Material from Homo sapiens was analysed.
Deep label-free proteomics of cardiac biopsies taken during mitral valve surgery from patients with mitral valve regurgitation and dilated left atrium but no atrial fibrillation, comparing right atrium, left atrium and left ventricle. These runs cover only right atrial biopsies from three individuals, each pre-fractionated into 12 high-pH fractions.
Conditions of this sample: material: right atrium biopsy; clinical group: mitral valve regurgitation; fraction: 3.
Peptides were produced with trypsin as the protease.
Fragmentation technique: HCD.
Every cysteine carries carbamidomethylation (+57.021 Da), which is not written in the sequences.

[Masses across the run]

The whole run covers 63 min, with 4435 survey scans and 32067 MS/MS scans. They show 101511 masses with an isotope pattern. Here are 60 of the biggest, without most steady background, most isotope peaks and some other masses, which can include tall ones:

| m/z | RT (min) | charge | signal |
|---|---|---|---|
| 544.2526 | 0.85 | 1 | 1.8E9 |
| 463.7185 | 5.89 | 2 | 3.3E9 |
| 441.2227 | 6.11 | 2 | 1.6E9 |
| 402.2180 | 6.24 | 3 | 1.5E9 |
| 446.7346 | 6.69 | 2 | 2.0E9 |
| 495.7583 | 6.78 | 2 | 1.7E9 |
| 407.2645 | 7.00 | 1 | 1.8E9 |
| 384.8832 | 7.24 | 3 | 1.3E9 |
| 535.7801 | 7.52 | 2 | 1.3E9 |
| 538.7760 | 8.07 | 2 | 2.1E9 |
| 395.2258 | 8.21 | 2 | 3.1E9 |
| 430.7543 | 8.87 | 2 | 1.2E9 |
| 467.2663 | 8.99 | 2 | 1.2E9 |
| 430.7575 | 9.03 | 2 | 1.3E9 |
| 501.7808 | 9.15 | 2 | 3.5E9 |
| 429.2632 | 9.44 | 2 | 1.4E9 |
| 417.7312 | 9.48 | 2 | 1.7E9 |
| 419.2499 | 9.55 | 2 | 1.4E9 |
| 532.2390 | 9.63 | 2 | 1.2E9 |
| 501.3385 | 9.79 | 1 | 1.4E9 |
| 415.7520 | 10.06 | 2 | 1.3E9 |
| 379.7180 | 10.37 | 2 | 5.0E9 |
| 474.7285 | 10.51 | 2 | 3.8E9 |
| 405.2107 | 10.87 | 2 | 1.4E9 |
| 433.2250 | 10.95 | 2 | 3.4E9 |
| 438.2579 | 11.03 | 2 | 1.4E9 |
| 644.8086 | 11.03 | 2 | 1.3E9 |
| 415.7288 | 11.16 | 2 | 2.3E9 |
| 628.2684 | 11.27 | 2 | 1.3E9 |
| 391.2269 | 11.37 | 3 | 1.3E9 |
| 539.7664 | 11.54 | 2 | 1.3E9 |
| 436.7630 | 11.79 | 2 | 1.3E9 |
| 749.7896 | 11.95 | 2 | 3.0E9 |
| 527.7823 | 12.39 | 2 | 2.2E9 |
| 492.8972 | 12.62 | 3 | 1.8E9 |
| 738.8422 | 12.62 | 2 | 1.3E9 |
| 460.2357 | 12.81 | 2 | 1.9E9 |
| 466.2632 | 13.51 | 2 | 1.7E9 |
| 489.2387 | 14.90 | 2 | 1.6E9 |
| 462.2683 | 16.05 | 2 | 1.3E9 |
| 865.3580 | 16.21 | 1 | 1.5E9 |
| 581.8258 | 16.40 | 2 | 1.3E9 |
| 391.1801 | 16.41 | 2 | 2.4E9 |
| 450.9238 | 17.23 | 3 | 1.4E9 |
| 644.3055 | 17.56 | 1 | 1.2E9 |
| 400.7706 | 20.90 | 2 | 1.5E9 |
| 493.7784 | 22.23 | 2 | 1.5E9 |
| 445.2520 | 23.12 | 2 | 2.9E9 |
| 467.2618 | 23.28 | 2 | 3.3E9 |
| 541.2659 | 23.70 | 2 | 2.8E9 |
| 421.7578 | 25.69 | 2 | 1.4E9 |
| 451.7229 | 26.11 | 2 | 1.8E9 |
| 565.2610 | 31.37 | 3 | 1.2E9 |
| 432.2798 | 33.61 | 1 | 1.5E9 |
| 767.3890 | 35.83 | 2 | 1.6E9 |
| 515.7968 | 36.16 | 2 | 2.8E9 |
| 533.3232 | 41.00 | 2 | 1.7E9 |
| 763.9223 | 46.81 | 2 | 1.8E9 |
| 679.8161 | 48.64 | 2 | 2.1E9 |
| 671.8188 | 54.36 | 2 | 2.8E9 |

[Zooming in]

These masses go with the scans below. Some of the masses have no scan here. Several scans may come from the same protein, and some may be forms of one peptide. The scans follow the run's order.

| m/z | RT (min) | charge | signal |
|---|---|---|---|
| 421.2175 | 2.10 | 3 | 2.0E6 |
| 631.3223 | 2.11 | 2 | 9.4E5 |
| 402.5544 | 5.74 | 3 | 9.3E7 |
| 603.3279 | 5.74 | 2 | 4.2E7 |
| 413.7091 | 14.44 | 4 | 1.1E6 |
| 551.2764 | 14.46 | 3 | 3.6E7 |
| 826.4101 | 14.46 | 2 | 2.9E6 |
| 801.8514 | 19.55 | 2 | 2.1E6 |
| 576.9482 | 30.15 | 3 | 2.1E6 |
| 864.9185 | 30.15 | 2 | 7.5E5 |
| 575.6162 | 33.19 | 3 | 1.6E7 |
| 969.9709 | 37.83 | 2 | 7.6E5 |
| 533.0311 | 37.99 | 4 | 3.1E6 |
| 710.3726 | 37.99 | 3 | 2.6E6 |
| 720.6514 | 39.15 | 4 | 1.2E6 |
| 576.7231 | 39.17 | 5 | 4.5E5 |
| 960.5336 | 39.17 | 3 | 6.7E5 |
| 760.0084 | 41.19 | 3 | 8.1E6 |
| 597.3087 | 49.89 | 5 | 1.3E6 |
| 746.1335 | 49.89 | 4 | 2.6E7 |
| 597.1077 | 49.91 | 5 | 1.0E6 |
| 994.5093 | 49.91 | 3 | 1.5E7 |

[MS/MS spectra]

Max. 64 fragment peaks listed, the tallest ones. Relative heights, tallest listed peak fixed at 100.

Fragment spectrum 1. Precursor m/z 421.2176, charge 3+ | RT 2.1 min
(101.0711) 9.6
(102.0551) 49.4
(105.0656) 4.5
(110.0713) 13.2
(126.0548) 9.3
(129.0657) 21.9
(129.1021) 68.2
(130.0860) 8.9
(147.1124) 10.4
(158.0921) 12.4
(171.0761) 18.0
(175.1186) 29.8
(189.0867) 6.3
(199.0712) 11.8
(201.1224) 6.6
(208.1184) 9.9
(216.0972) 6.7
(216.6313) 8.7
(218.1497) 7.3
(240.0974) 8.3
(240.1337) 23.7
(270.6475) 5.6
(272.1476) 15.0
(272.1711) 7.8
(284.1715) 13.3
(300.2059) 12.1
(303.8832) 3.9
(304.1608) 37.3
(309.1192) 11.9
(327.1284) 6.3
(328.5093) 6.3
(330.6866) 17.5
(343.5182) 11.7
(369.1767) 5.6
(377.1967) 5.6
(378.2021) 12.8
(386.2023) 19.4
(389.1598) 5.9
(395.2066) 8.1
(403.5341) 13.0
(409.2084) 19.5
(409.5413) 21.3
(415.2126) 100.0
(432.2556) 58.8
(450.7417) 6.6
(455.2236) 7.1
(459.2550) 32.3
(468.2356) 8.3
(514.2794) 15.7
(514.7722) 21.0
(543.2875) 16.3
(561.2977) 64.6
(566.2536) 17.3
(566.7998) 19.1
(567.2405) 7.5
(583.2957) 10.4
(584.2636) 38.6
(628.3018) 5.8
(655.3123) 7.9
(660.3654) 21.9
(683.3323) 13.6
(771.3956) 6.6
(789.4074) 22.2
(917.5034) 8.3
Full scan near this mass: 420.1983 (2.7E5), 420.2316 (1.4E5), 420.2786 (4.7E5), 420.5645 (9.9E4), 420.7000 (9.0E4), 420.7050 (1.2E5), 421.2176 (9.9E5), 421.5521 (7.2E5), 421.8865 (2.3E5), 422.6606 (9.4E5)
Hits:
#1 ESQKEVEKER [secure]
Source protein: Coiled-coil domain-containing protein 127 (CCDC127, Q96BQ5)
Marked peaks:
175.1186: y1+
304.1608: y2+
432.2556: y3+
216.6313: y3++
561.2977: y4+
660.3654: y5+
330.6866: y5++
789.4074: y6+
395.2066: y6++
917.5034: y7+
459.2550: y7++
566.7998: y9++
378.2021: y9+++
158.0921: y1-NH3+
208.1184: y3-NH3++
543.2875: y4-H2O+
272.1476: y4-H2O++
771.3956: y6-H2O+
386.2023: y6-H2O++
450.7417: y7-NH3++
514.2794: y8-H2O++
514.7722: y8-NH3++
199.0712: b2-H2O+
327.1284: b3-H2O+
455.2236: b4-H2O+
584.2636: b5-H2O+
683.3323: b6-H2O+
102.0551: a1+
189.0867: a2+
415.2126: precursor-H2O+++
216.0972: internal SQ
101.0711: imm Q

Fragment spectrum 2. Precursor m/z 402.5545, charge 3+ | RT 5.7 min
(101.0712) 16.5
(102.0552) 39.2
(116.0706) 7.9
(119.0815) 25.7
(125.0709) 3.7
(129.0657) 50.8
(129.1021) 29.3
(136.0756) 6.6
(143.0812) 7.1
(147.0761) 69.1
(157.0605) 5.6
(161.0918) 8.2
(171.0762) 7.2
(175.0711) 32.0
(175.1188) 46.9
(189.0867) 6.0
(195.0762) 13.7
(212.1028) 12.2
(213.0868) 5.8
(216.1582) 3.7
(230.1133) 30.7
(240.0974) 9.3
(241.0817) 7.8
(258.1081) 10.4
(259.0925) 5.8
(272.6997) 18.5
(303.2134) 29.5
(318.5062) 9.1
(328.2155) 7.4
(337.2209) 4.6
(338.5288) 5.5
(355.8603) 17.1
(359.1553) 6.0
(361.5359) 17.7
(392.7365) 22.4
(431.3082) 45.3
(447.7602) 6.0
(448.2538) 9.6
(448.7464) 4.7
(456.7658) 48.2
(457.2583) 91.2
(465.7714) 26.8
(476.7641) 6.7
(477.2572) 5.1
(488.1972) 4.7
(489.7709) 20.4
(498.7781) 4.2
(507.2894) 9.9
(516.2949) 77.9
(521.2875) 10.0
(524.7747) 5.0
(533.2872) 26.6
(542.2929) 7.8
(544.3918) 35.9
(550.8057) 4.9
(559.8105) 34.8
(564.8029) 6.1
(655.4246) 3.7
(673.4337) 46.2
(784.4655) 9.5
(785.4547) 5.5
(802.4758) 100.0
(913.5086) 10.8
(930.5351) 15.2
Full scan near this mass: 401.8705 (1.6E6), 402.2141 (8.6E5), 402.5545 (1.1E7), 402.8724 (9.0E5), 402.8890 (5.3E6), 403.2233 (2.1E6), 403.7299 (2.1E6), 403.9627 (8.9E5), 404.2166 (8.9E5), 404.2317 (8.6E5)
Hits:
#1 SSTQEEIKKR [secure]
Source protein: Cofilin-2 (CFL2, Q9Y281)
Marked peaks:
175.1188: y1+
303.2134: y2+
431.3082: y3+
216.1582: y3++
544.3918: y4+
272.6997: y4++
673.4337: y5+
337.2209: y5++
802.4758: y6+
930.5351: y7+
465.7714: y7++
516.2949: y8++
559.8105: y9++
175.0711: b2+
655.4246: y5-H2O+
328.2155: y5-H2O++
784.4655: y6-H2O+
785.4547: y6-NH3+
392.7365: y6-H2O++
913.5086: y7-NH3+
456.7658: y7-H2O++
457.2583: y7-NH3++
507.2894: y8-H2O++
550.8057: y9-H2O++
157.0605: b2-H2O+
258.1081: b3-H2O+
147.0761: a2+
161.0918: internal ST-CO
171.0762: internal ST-H2O
189.0867: internal ST
212.1028: internal TQ-H2O
230.1133: internal TQ
241.0817: internal EE-H2O
259.0925: internal EE
359.1553: internal TQE
488.1972: internal TQEE
101.0712: imm Q
102.0552: imm E

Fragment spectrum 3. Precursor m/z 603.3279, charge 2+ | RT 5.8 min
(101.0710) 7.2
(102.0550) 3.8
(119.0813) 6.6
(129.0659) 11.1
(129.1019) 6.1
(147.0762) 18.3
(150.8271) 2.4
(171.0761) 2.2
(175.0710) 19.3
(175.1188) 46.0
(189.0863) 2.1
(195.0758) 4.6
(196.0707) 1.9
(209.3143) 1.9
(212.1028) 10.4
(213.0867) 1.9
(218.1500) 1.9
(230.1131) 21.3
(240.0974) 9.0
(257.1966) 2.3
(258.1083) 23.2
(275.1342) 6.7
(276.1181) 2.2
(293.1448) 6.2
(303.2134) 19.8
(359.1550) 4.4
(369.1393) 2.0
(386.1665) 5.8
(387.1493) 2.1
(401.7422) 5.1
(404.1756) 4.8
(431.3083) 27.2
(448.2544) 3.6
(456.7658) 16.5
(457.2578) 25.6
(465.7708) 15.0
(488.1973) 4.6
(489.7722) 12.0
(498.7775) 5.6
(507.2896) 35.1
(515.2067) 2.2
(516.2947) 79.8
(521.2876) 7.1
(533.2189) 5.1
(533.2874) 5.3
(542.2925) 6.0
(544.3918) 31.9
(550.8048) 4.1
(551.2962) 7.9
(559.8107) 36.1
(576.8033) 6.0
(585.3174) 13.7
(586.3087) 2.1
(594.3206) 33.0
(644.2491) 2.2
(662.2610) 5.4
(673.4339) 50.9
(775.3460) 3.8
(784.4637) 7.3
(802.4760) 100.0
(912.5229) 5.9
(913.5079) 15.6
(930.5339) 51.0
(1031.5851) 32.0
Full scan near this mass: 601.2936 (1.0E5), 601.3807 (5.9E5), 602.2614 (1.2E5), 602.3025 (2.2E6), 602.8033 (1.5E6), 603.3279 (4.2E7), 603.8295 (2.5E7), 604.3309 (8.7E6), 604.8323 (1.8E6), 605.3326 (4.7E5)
The same neutral mass as scan 2, in a different charge state and at about the same time. Shared peaks include that scan's y3+, y4+, y5+, y6+, y7+, y7++, y8++ and y9++.
Hits:
#1 SSTQEEIKKR [secure]
Source protein: Cofilin-2 (CFL2, Q9Y281)
Marked peaks:
175.1188: y1+
303.2134: y2+
431.3083: y3+
544.3918: y4+
673.4339: y5+
802.4760: y6+
401.7422: y6++
930.5339: y7+
465.7708: y7++
1031.5851: y8+
516.2947: y8++
559.8107: y9++
175.0710: b2+
276.1181: b3+
404.1756: b4+
533.2189: b5+
662.2610: b6+
775.3460: b7+
784.4637: y6-H2O+
912.5229: y7-H2O+
913.5079: y7-NH3+
456.7658: y7-H2O++
457.2578: y7-NH3++
507.2896: y8-H2O++
550.8048: y9-H2O++
551.2962: y9-NH3++
258.1083: b3-H2O+
386.1665: b4-H2O+
387.1493: b4-NH3+
515.2067: b5-H2O+
644.2491: b6-H2O+
147.0762: a2+
594.3206: precursor-H2O++
171.0761: internal ST-H2O
189.0863: internal ST
212.1028: internal TQ-H2O
230.1131: internal TQ
257.1966: internal KK
359.1550: internal TQE
488.1973: internal TQEE
101.0710: imm Q
102.0550: imm E

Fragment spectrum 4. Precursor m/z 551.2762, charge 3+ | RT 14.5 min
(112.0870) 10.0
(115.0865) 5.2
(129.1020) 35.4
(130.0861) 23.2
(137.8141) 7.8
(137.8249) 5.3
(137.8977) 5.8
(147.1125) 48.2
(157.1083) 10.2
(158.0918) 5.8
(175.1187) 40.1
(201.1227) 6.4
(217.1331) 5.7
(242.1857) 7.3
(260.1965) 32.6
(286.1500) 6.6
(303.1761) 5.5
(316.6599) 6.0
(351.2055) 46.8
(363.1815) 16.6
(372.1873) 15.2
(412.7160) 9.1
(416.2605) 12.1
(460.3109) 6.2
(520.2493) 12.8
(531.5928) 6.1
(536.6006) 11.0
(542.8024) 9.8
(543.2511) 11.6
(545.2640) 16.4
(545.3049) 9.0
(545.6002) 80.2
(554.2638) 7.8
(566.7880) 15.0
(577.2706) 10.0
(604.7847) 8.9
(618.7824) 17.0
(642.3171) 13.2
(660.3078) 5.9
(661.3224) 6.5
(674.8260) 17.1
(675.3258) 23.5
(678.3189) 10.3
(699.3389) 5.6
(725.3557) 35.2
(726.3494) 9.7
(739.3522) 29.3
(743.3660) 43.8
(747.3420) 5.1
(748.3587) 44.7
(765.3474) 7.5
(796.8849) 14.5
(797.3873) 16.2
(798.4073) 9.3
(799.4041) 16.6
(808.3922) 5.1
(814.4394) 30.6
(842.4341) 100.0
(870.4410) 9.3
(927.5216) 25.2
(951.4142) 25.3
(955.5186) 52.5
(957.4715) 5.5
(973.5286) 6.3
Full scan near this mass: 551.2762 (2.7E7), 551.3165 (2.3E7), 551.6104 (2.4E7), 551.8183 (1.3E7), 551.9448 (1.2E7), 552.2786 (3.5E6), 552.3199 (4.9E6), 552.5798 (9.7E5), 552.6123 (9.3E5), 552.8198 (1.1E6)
Hits:
#1 RFSEGTSADREIQR [secure]
Source protein: 26S proteasome regulatory subunit 10B (PSMC6, P62333)
Marked peaks:
175.1187: y1+
303.1761: y2+
416.2605: y3+
545.3049: y4+
351.2055: y5++
566.7880: y10++
674.8260: y12++
748.3587: y13++
520.2493: b4+
577.2706: b5+
678.3189: b6+
765.3474: b7+
951.4142: b9+
554.2638: b10++
618.7824: b11++
675.3258: b12++
739.3522: b13++
157.1083: y1-H2O+
158.0918: y1-NH3+
286.1500: y2-NH3+
799.4041: y6-NH3+
870.4410: y7-NH3+
957.4715: y8-NH3+
660.3078: b6-H2O+
747.3420: b7-H2O+
545.6002: precursor-NH3+++
112.0870: imm R-NH3
Probable second peptide in the scan: REQEVTVLK, 2+, precursor 551.32. Ions: y1+ 147.1125, y2+ 260.1965, y4+ 460.3109, b4+ 543.2511, b5+ 642.3171, b6+ 743.3660, b7+ 842.4341, b8+ 955.5186

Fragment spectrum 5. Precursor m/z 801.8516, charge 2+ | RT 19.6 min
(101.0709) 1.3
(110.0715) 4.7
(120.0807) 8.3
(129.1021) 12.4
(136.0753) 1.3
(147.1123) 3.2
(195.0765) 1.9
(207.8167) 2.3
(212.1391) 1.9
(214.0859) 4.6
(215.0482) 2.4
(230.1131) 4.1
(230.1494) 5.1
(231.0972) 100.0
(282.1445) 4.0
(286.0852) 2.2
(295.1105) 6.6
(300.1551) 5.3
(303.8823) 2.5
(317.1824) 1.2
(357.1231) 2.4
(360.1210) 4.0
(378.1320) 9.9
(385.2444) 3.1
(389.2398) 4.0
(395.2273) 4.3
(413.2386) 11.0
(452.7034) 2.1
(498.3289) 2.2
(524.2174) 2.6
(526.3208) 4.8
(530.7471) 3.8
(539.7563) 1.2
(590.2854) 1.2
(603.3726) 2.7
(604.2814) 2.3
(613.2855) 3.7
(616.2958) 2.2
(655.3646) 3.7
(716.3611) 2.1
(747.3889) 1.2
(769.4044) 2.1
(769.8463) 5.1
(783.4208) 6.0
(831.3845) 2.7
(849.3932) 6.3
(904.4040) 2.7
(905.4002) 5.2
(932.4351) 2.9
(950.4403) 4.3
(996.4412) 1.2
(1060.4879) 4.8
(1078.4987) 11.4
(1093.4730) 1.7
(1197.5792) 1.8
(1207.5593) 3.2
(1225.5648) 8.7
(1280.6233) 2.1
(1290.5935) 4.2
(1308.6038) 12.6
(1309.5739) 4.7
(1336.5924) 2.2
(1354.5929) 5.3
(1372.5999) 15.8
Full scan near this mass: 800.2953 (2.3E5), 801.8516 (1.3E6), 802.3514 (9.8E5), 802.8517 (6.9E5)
Hits:
#1 TKSESTSGATQFM[Oxidation]PD [secure]
Source protein: MICOS complex subunit MIC27 (APOOL, Q6UXV4)
Marked peaks:
231.0972: y2+
378.1320: y3+
230.1494: b2+
317.1824: b3+
849.3932: b9+
950.4403: b10+
1078.4987: b11+
539.7563: b11++
1225.5648: b12+
613.2855: b12++
1372.5999: b13+
360.1210: y3-H2O+
905.4002: y9-CH4SO+
1093.4730: y11-CH4SO+
212.1391: b2-H2O+
300.1551: b3-NH3+
616.2958: b6-H2O+
831.3845: b9-H2O+
932.4351: b10-H2O+
1060.4879: b11-H2O+
530.7471: b11-H2O++
1207.5593: b12-H2O+
604.2814: b12-H2O++
1308.6038: b13-CH4SO+
1354.5929: b13-H2O+
1197.5792: a12+
769.8463: precursor-CH4SO++
230.1131: internal TQ
295.1105: internal FM[Oxidation]
524.2174: internal TQFM[Oxidation]
101.0709: imm Q
120.0807: imm F

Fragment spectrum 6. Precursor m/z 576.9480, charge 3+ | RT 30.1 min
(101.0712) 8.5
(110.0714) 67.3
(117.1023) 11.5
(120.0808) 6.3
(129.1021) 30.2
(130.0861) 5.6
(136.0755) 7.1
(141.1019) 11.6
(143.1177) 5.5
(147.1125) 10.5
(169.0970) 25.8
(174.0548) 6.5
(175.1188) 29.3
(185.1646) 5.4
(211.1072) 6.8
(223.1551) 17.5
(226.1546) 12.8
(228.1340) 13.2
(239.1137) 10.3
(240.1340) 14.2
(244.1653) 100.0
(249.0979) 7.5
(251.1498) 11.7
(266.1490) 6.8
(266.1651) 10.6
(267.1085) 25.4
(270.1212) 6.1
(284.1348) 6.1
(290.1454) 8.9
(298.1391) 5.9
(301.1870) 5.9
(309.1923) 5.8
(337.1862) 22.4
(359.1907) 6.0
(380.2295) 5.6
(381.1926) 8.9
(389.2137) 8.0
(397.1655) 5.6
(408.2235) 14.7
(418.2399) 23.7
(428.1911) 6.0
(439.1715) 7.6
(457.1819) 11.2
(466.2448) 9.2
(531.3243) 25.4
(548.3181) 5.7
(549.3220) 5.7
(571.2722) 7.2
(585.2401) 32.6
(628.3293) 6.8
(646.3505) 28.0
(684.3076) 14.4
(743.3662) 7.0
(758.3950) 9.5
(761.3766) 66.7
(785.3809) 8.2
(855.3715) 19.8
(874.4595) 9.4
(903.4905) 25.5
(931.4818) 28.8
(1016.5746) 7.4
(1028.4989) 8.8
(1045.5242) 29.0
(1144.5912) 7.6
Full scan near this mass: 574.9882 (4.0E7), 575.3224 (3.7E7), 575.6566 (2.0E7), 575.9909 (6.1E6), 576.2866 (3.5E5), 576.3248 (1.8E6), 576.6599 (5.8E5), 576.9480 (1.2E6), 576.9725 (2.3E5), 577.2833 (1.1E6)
Hits:
#1 HEW[Trp->Kynurenin]QVNGLDDIKDR [probable]
Source protein: Cofilin-2 (CFL2, Q9Y281)
Marked peaks:
175.1188: y1+
290.1454: y2+
418.2399: y3+
531.3243: y4+
266.1651: y4++
646.3505: y5+
761.3766: y6+
381.1926: y6++
874.4595: y7+
931.4818: y8+
466.2448: y8++
1045.5242: y9+
1144.5912: y10+
267.1085: b2+
457.1819: b3+
585.2401: b4+
684.3076: b5+
855.3715: b7+
428.1911: b7++
743.3662: y6-H2O+
1028.4989: y9-NH3+
249.0979: b2-H2O+
439.1715: b3-H2O+
239.1137: a2+
571.2722: precursor-NH3+++
228.1340: internal QV
101.0712: imm Q
110.0714: imm H

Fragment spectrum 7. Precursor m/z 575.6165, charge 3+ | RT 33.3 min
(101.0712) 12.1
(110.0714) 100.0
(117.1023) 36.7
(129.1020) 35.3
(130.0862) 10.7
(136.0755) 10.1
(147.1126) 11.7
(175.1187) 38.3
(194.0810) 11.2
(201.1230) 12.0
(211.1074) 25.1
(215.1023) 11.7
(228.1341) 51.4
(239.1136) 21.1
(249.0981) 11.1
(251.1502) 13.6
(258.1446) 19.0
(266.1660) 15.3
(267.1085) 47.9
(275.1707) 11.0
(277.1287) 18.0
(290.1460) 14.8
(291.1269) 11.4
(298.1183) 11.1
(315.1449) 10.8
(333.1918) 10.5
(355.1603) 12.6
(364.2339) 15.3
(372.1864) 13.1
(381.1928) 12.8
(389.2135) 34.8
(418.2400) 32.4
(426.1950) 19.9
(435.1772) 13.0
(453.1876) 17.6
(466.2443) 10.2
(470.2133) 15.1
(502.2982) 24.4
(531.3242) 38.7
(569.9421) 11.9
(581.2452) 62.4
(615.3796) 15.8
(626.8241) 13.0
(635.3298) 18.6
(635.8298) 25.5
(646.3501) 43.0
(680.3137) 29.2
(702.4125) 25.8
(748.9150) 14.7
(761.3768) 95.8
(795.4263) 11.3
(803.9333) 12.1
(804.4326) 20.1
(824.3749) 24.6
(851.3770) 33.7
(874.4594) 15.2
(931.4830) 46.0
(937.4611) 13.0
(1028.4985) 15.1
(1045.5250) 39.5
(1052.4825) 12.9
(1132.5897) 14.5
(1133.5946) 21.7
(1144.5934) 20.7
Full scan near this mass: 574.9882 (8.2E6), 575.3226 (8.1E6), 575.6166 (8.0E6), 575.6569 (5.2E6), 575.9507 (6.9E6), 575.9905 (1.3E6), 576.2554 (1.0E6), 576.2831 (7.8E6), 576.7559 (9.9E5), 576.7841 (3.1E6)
Compared with scan 6, this peptide measures about 3.99 Da lighter. The peaks in common include scan 6's y5+, y6+, y6++, y7+, y8+, y8++, y9+ and y10+. Shifted by that mass, divided by the ion's charge: scan 6's b3+ to 453.1876, b4+ to 581.2452, b5+ to 680.3137, b7+ to 851.3770, b7++ to 426.1950.
Hits:
#1 HEWQVNGLDDIKDR [secure]
Source protein: Cofilin-2 (CFL2, Q9Y281)
Marked peaks:
175.1187: y1+
290.1460: y2+
418.2400: y3+
531.3242: y4+
266.1660: y4++
646.3501: y5+
761.3768: y6+
381.1928: y6++
874.4594: y7+
931.4830: y8+
466.2443: y8++
1045.5250: y9+
1144.5934: y10+
267.1085: b2+
453.1876: b3+
581.2452: b4+
291.1269: b4++
680.3137: b5+
851.3770: b7+
426.1950: b7++
372.1864: y6-H2O++
1028.4985: y9-NH3+
249.0981: b2-H2O+
435.1772: b3-H2O+
239.1136: a2+
569.9421: precursor-NH3+++
315.1449: internal WQ
101.0712: imm Q
110.0714: imm H
Probable second peptide in the scan: VQLLHSQNTSLINQK, 3+, precursor 574.99. Ions: y1+ 147.1126, b2+ 228.1341, y2+ 275.1707, y3+ 389.2135, y4+ 502.2982, y5+ 615.3796, y6+ 702.4125, y10+ 1132.5897

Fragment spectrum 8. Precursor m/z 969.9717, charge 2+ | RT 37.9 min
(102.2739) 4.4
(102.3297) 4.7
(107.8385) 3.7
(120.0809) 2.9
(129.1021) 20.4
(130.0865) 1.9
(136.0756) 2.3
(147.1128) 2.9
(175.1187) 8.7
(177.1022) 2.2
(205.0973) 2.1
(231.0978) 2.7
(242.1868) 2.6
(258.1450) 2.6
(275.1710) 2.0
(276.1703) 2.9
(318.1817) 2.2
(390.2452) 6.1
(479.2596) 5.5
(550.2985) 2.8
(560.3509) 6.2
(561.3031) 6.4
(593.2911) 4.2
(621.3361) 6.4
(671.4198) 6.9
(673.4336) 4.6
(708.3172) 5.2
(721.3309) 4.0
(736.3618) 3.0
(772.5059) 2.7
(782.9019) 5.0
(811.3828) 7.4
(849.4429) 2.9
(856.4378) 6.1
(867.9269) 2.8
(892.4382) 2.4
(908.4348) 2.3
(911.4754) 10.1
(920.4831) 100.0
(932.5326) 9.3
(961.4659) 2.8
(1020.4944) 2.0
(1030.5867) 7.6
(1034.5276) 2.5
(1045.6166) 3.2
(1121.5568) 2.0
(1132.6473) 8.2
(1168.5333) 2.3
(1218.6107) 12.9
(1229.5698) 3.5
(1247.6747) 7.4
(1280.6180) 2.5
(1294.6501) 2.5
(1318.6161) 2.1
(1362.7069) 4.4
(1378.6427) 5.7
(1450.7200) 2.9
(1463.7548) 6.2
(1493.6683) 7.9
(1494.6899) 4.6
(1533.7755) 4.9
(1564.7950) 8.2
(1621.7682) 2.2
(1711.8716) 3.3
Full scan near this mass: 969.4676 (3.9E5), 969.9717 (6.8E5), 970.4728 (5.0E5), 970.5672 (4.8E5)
Hits:
#1 GFIKDCPSGQLDAAGFQK [secure]
Source protein: Neuronal calcium sensor 1 (NCS1, P62166)
Marked peaks:
147.1128: y1+
275.1710: y2+
479.2596: y4+
550.2985: y5+
621.3361: y6+
736.3618: y7+
849.4429: y8+
1034.5276: y10+
1121.5568: y11+
1218.6107: y12+
1378.6427: y13+
1493.6683: y14+
1621.7682: y15+
811.3828: y15++
867.9269: y16++
205.0973: b2+
318.1817: b3+
561.3031: b5+
721.3309: b6+
1318.6161: b12+
129.1021: y1-H2O+
130.0865: y1-NH3+
258.1450: y2-NH3+
593.2911: b11-H2O++
177.1022: a2+
961.4659: precursor-NH3++
120.0809: imm F

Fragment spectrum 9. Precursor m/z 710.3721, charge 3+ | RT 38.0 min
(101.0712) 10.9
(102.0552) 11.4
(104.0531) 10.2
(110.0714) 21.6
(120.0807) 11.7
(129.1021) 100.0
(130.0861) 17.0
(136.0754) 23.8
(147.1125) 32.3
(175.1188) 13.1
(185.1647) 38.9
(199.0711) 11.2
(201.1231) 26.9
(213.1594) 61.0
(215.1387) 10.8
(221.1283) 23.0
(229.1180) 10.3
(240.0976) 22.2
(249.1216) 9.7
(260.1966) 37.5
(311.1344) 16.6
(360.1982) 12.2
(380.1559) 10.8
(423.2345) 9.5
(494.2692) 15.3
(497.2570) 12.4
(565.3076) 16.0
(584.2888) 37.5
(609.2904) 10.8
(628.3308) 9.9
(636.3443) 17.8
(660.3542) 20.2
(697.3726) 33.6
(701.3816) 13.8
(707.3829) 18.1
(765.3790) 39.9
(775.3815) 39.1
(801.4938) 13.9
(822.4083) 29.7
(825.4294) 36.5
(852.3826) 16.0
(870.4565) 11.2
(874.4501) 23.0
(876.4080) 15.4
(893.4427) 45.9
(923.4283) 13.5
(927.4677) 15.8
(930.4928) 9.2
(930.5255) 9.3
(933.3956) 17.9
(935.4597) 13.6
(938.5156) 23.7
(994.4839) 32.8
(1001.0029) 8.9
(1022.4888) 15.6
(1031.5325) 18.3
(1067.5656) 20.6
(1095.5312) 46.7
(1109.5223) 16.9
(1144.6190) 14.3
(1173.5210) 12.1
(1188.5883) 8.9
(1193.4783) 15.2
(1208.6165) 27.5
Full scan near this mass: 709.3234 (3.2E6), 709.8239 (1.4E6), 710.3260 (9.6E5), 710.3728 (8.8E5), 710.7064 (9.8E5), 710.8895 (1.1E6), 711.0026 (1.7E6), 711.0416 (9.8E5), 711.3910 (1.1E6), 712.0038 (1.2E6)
Hits:
#1 KFTGIKHEWQVN[Deamidated]GLDDIK [probable]
Source protein: Cofilin-2 (CFL2, Q9Y281)
Marked peaks:
147.1125: y1+
260.1966: y2+
660.3542: y6+
775.3815: y7+
874.4501: y8+
1188.5883: y10+
927.4677: y16++
1001.0029: y17++
628.3308: b10++
935.4597: b16++
129.1021: y1-H2O+
130.0861: y1-NH3+
101.0712: imm Q
102.0552: imm E
110.0714: imm H
120.0807: imm F

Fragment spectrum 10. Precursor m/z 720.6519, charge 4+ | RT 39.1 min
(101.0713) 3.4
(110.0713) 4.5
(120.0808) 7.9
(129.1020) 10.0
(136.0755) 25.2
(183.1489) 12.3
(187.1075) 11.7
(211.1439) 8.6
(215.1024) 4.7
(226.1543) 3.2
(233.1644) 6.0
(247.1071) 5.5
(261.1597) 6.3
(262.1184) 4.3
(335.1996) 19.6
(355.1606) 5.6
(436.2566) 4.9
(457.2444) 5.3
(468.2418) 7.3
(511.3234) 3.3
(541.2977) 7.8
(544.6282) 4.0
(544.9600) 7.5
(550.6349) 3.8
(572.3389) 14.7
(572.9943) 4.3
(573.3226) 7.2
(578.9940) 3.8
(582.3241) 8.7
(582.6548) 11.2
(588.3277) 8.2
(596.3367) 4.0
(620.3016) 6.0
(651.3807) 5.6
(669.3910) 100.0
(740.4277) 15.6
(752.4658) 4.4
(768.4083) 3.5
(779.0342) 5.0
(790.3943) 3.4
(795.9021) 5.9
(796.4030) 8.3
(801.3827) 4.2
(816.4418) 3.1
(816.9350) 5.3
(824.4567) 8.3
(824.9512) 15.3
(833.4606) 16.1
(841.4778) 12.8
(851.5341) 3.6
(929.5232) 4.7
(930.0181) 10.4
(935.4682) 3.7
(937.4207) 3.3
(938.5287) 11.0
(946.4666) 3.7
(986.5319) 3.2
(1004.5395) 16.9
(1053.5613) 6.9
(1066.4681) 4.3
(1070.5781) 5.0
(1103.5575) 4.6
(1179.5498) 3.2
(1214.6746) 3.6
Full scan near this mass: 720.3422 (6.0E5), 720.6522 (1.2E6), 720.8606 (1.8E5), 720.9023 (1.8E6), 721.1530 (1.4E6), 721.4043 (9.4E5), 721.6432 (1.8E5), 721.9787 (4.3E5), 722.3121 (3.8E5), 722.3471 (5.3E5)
Hits:
#1 QEESKKQLVKPEQLPIYTAPPLQSK [probable]
Source protein: MICOS complex subunit MIC27 (APOOL, Q6UXV4)
Marked peaks:
572.3389: y5+
669.3910: y6+
335.1996: y6++
740.4277: y7+
841.4778: y8+
1004.5395: y9+
1214.6746: y11+
1070.5781: b9+
833.4606: b14++
588.3277: b15+++
938.5287: b16++
129.1020: y1-H2O+
651.3807: y6-H2O+
824.4567: y8-NH3+
986.5319: y9-H2O+
1053.5613: b9-NH3+
768.4083: b13-NH3++
824.9512: b14-NH3++
929.5232: b16-H2O++
930.0181: b16-NH3++
101.0713: a1+
183.1489: internal LP-CO
211.1439: internal LP
226.1543: internal KP
355.1606: internal PEQ
436.2566: internal PPLQ
468.2418: internal PEQL
136.0755: imm Y

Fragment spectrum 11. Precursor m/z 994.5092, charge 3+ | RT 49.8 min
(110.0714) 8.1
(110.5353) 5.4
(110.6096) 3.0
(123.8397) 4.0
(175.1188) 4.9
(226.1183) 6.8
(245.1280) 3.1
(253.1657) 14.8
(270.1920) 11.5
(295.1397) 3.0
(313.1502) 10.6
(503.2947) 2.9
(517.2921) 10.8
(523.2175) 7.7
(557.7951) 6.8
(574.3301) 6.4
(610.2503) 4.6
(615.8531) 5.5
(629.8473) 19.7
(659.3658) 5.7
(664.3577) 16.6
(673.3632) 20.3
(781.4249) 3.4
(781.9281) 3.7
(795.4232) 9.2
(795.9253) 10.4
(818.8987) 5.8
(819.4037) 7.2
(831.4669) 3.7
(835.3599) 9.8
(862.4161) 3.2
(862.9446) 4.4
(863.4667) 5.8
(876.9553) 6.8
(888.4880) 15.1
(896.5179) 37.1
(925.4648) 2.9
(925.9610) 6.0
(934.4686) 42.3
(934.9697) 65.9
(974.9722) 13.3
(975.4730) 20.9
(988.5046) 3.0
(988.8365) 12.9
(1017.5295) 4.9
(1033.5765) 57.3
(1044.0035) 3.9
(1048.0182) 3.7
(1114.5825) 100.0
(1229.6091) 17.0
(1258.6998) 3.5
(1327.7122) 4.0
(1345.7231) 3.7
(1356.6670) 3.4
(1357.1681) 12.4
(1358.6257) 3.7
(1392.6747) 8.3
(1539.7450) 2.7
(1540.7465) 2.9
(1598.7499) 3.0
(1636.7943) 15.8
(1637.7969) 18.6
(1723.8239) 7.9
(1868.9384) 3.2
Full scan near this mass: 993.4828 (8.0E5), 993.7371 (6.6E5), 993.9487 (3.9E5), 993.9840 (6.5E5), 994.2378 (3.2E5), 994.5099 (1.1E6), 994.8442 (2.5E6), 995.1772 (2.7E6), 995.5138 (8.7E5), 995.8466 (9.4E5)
Hits:
#1 IRPLTSLDHPQSPFYDPEGGSITQVAR [secure]
Source protein: Spondin-1 (SPON1, Q9HCB6)
Marked peaks:
175.1188: y1+
574.3301: y5+
831.4669: y8+
888.4880: y9+
1017.5295: y10+
1114.5825: y11+
557.7951: y11++
1229.6091: y12+
1392.6747: y13+
1539.7450: y14+
1636.7943: y15+
818.8987: y15++
1723.8239: y16+
862.4161: y16++
974.9722: y18++
1356.6670: y25++
270.1920: b2+
896.5179: b8+
1033.5765: b9+
517.2921: b9++
629.8473: b11++
1345.7231: b12+
673.3632: b12++
795.4232: b14++
876.9553: b15++
934.4686: b16++
253.1657: b2-NH3+
1327.7122: b12-H2O+
664.3577: b12-H2O++
925.4648: b16-H2O++
925.9610: b16-NH3++
988.5046: precursor-H2O+++
988.8365: precursor-NH3+++
226.1183: internal PQ
245.1280: internal PF
295.1397: internal PQS-H2O
313.1502: internal PQS
523.2175: internal PFYD
110.0714: imm H
795.9253: b14++ iso1
819.4037: y15++ iso1
934.9697: b16++ iso1
975.4730: y18++ iso1
1540.7465: y14+ iso1
1637.7969: y15+ iso1

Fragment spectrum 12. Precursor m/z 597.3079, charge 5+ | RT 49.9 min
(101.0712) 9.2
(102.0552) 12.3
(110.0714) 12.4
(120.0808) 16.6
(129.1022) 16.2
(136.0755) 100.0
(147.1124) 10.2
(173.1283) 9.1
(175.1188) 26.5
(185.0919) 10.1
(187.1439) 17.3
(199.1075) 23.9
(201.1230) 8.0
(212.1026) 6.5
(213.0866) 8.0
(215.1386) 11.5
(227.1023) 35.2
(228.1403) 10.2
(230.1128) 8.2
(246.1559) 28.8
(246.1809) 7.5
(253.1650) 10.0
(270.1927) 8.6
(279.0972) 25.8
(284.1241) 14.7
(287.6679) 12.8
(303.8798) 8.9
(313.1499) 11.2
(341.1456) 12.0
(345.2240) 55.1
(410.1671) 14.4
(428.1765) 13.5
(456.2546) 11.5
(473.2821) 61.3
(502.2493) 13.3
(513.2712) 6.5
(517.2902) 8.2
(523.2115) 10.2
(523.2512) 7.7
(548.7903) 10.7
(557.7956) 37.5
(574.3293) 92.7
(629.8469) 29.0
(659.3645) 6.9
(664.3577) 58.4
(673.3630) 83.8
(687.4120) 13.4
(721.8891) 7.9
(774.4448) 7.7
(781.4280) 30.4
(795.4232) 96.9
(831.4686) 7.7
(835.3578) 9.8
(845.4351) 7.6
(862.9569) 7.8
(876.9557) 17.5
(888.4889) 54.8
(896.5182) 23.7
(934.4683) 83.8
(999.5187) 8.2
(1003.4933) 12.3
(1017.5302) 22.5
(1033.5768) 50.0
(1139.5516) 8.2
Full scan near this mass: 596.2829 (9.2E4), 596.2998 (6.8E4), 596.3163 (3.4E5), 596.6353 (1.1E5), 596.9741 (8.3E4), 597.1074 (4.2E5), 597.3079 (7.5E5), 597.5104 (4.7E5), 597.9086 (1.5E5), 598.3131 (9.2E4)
Hits:
#1 IRPLTSLDHPQSPFYDPEGGSITQVAR selected as M+1 [secure]
Source protein: Spondin-1 (SPON1, Q9HCB6)
Marked peaks:
175.1188: y1+
246.1559: y2+
345.2240: y3+
473.2821: y4+
574.3293: y5+
287.6679: y5++
687.4120: y6+
774.4448: y7+
831.4686: y8+
888.4889: y9+
1017.5302: y10+
557.7956: y11++
270.1927: b2+
896.5182: b8+
1033.5768: b9+
517.2902: b9++
629.8469: b11++
673.3630: b12++
721.8891: b13++
795.4232: b14++
876.9557: b15++
934.4683: b16++
456.2546: y4-NH3+
999.5187: y10-H2O+
548.7903: y11-H2O++
253.1650: b2-NH3+
664.3577: b12-H2O++
173.1283: internal SL-CO
185.0919: internal SP
187.1439: internal LT-CO
199.1075: internal PE-CO
201.1230: internal SL
212.1026: internal TQ-H2O
213.0866: internal DP
215.1386: internal LT
227.1023: internal PE
230.1128: internal TQ
279.0972: internal YD
284.1241: internal PEG
313.1499: internal PQS
341.1456: internal PEGG
428.1765: internal PEGGS
101.0712: imm Q
102.0552: imm E
110.0714: imm H
120.0808: imm F
136.0755: imm Y

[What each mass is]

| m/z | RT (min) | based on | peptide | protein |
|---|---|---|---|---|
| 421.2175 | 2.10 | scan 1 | ESQKEVEKER | CCDC127 |
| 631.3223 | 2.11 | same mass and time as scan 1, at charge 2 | ESQKEVEKER | CCDC127 |
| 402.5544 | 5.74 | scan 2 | SSTQEEIKKR | CFL2 |
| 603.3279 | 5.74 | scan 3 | SSTQEEIKKR | CFL2 |
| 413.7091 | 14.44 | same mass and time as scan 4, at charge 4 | RFSEGTSADREIQR | PSMC6 |
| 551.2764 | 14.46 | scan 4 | RFSEGTSADREIQR | PSMC6 |
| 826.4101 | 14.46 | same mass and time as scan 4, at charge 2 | RFSEGTSADREIQR | PSMC6 |
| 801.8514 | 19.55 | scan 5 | TKSESTSGATQFM[Oxidation]PD | APOOL |
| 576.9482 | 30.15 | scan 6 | HEW[Trp->Kynurenin]QVNGLDDIKDR | CFL2 |
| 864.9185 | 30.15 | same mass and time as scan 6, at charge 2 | HEW[Trp->Kynurenin]QVNGLDDIKDR | CFL2 |
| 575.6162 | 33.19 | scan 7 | HEWQVNGLDDIKDR | CFL2 |
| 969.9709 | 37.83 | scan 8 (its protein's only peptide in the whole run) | GFIKDCPSGQLDAAGFQK | NCS1 (rests on one peptide) |
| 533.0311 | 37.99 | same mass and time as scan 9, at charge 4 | KFTGIKHEWQVN[Deamidated]GLDDIK | CFL2 |
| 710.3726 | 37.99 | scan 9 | KFTGIKHEWQVN[Deamidated]GLDDIK | CFL2 |
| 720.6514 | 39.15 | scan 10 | QEESKKQLVKPEQLPIYTAPPLQSK | APOOL |
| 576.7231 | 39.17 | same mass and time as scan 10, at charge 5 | QEESKKQLVKPEQLPIYTAPPLQSK | APOOL |
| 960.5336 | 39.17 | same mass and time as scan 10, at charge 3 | QEESKKQLVKPEQLPIYTAPPLQSK | APOOL |
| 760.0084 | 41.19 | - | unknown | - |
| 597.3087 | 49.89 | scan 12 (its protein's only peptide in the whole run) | IRPLTSLDHPQSPFYDPEGGSITQVAR selected as M+1 | SPON1 (rests on one peptide) |
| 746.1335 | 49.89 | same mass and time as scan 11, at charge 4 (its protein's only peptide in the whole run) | IRPLTSLDHPQSPFYDPEGGSITQVAR | SPON1 (rests on one peptide) |
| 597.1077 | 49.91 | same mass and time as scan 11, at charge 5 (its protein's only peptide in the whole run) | IRPLTSLDHPQSPFYDPEGGSITQVAR | SPON1 (rests on one peptide) |
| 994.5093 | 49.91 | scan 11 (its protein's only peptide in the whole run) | IRPLTSLDHPQSPFYDPEGGSITQVAR | SPON1 (rests on one peptide) |

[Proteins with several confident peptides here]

- Scans 2, 3, 6, 7 and 9: 3 peptides of Cofilin-2 (CFL2, Q9Y281). These scans cover residues 23-32 and 127-146 of its 166 residues.
- Scans 5 and 10: 2 peptides of MICOS complex subunit MIC27 (APOOL, Q6UXV4). These scans cover residues 28-52 and 233-247 of its 268 residues.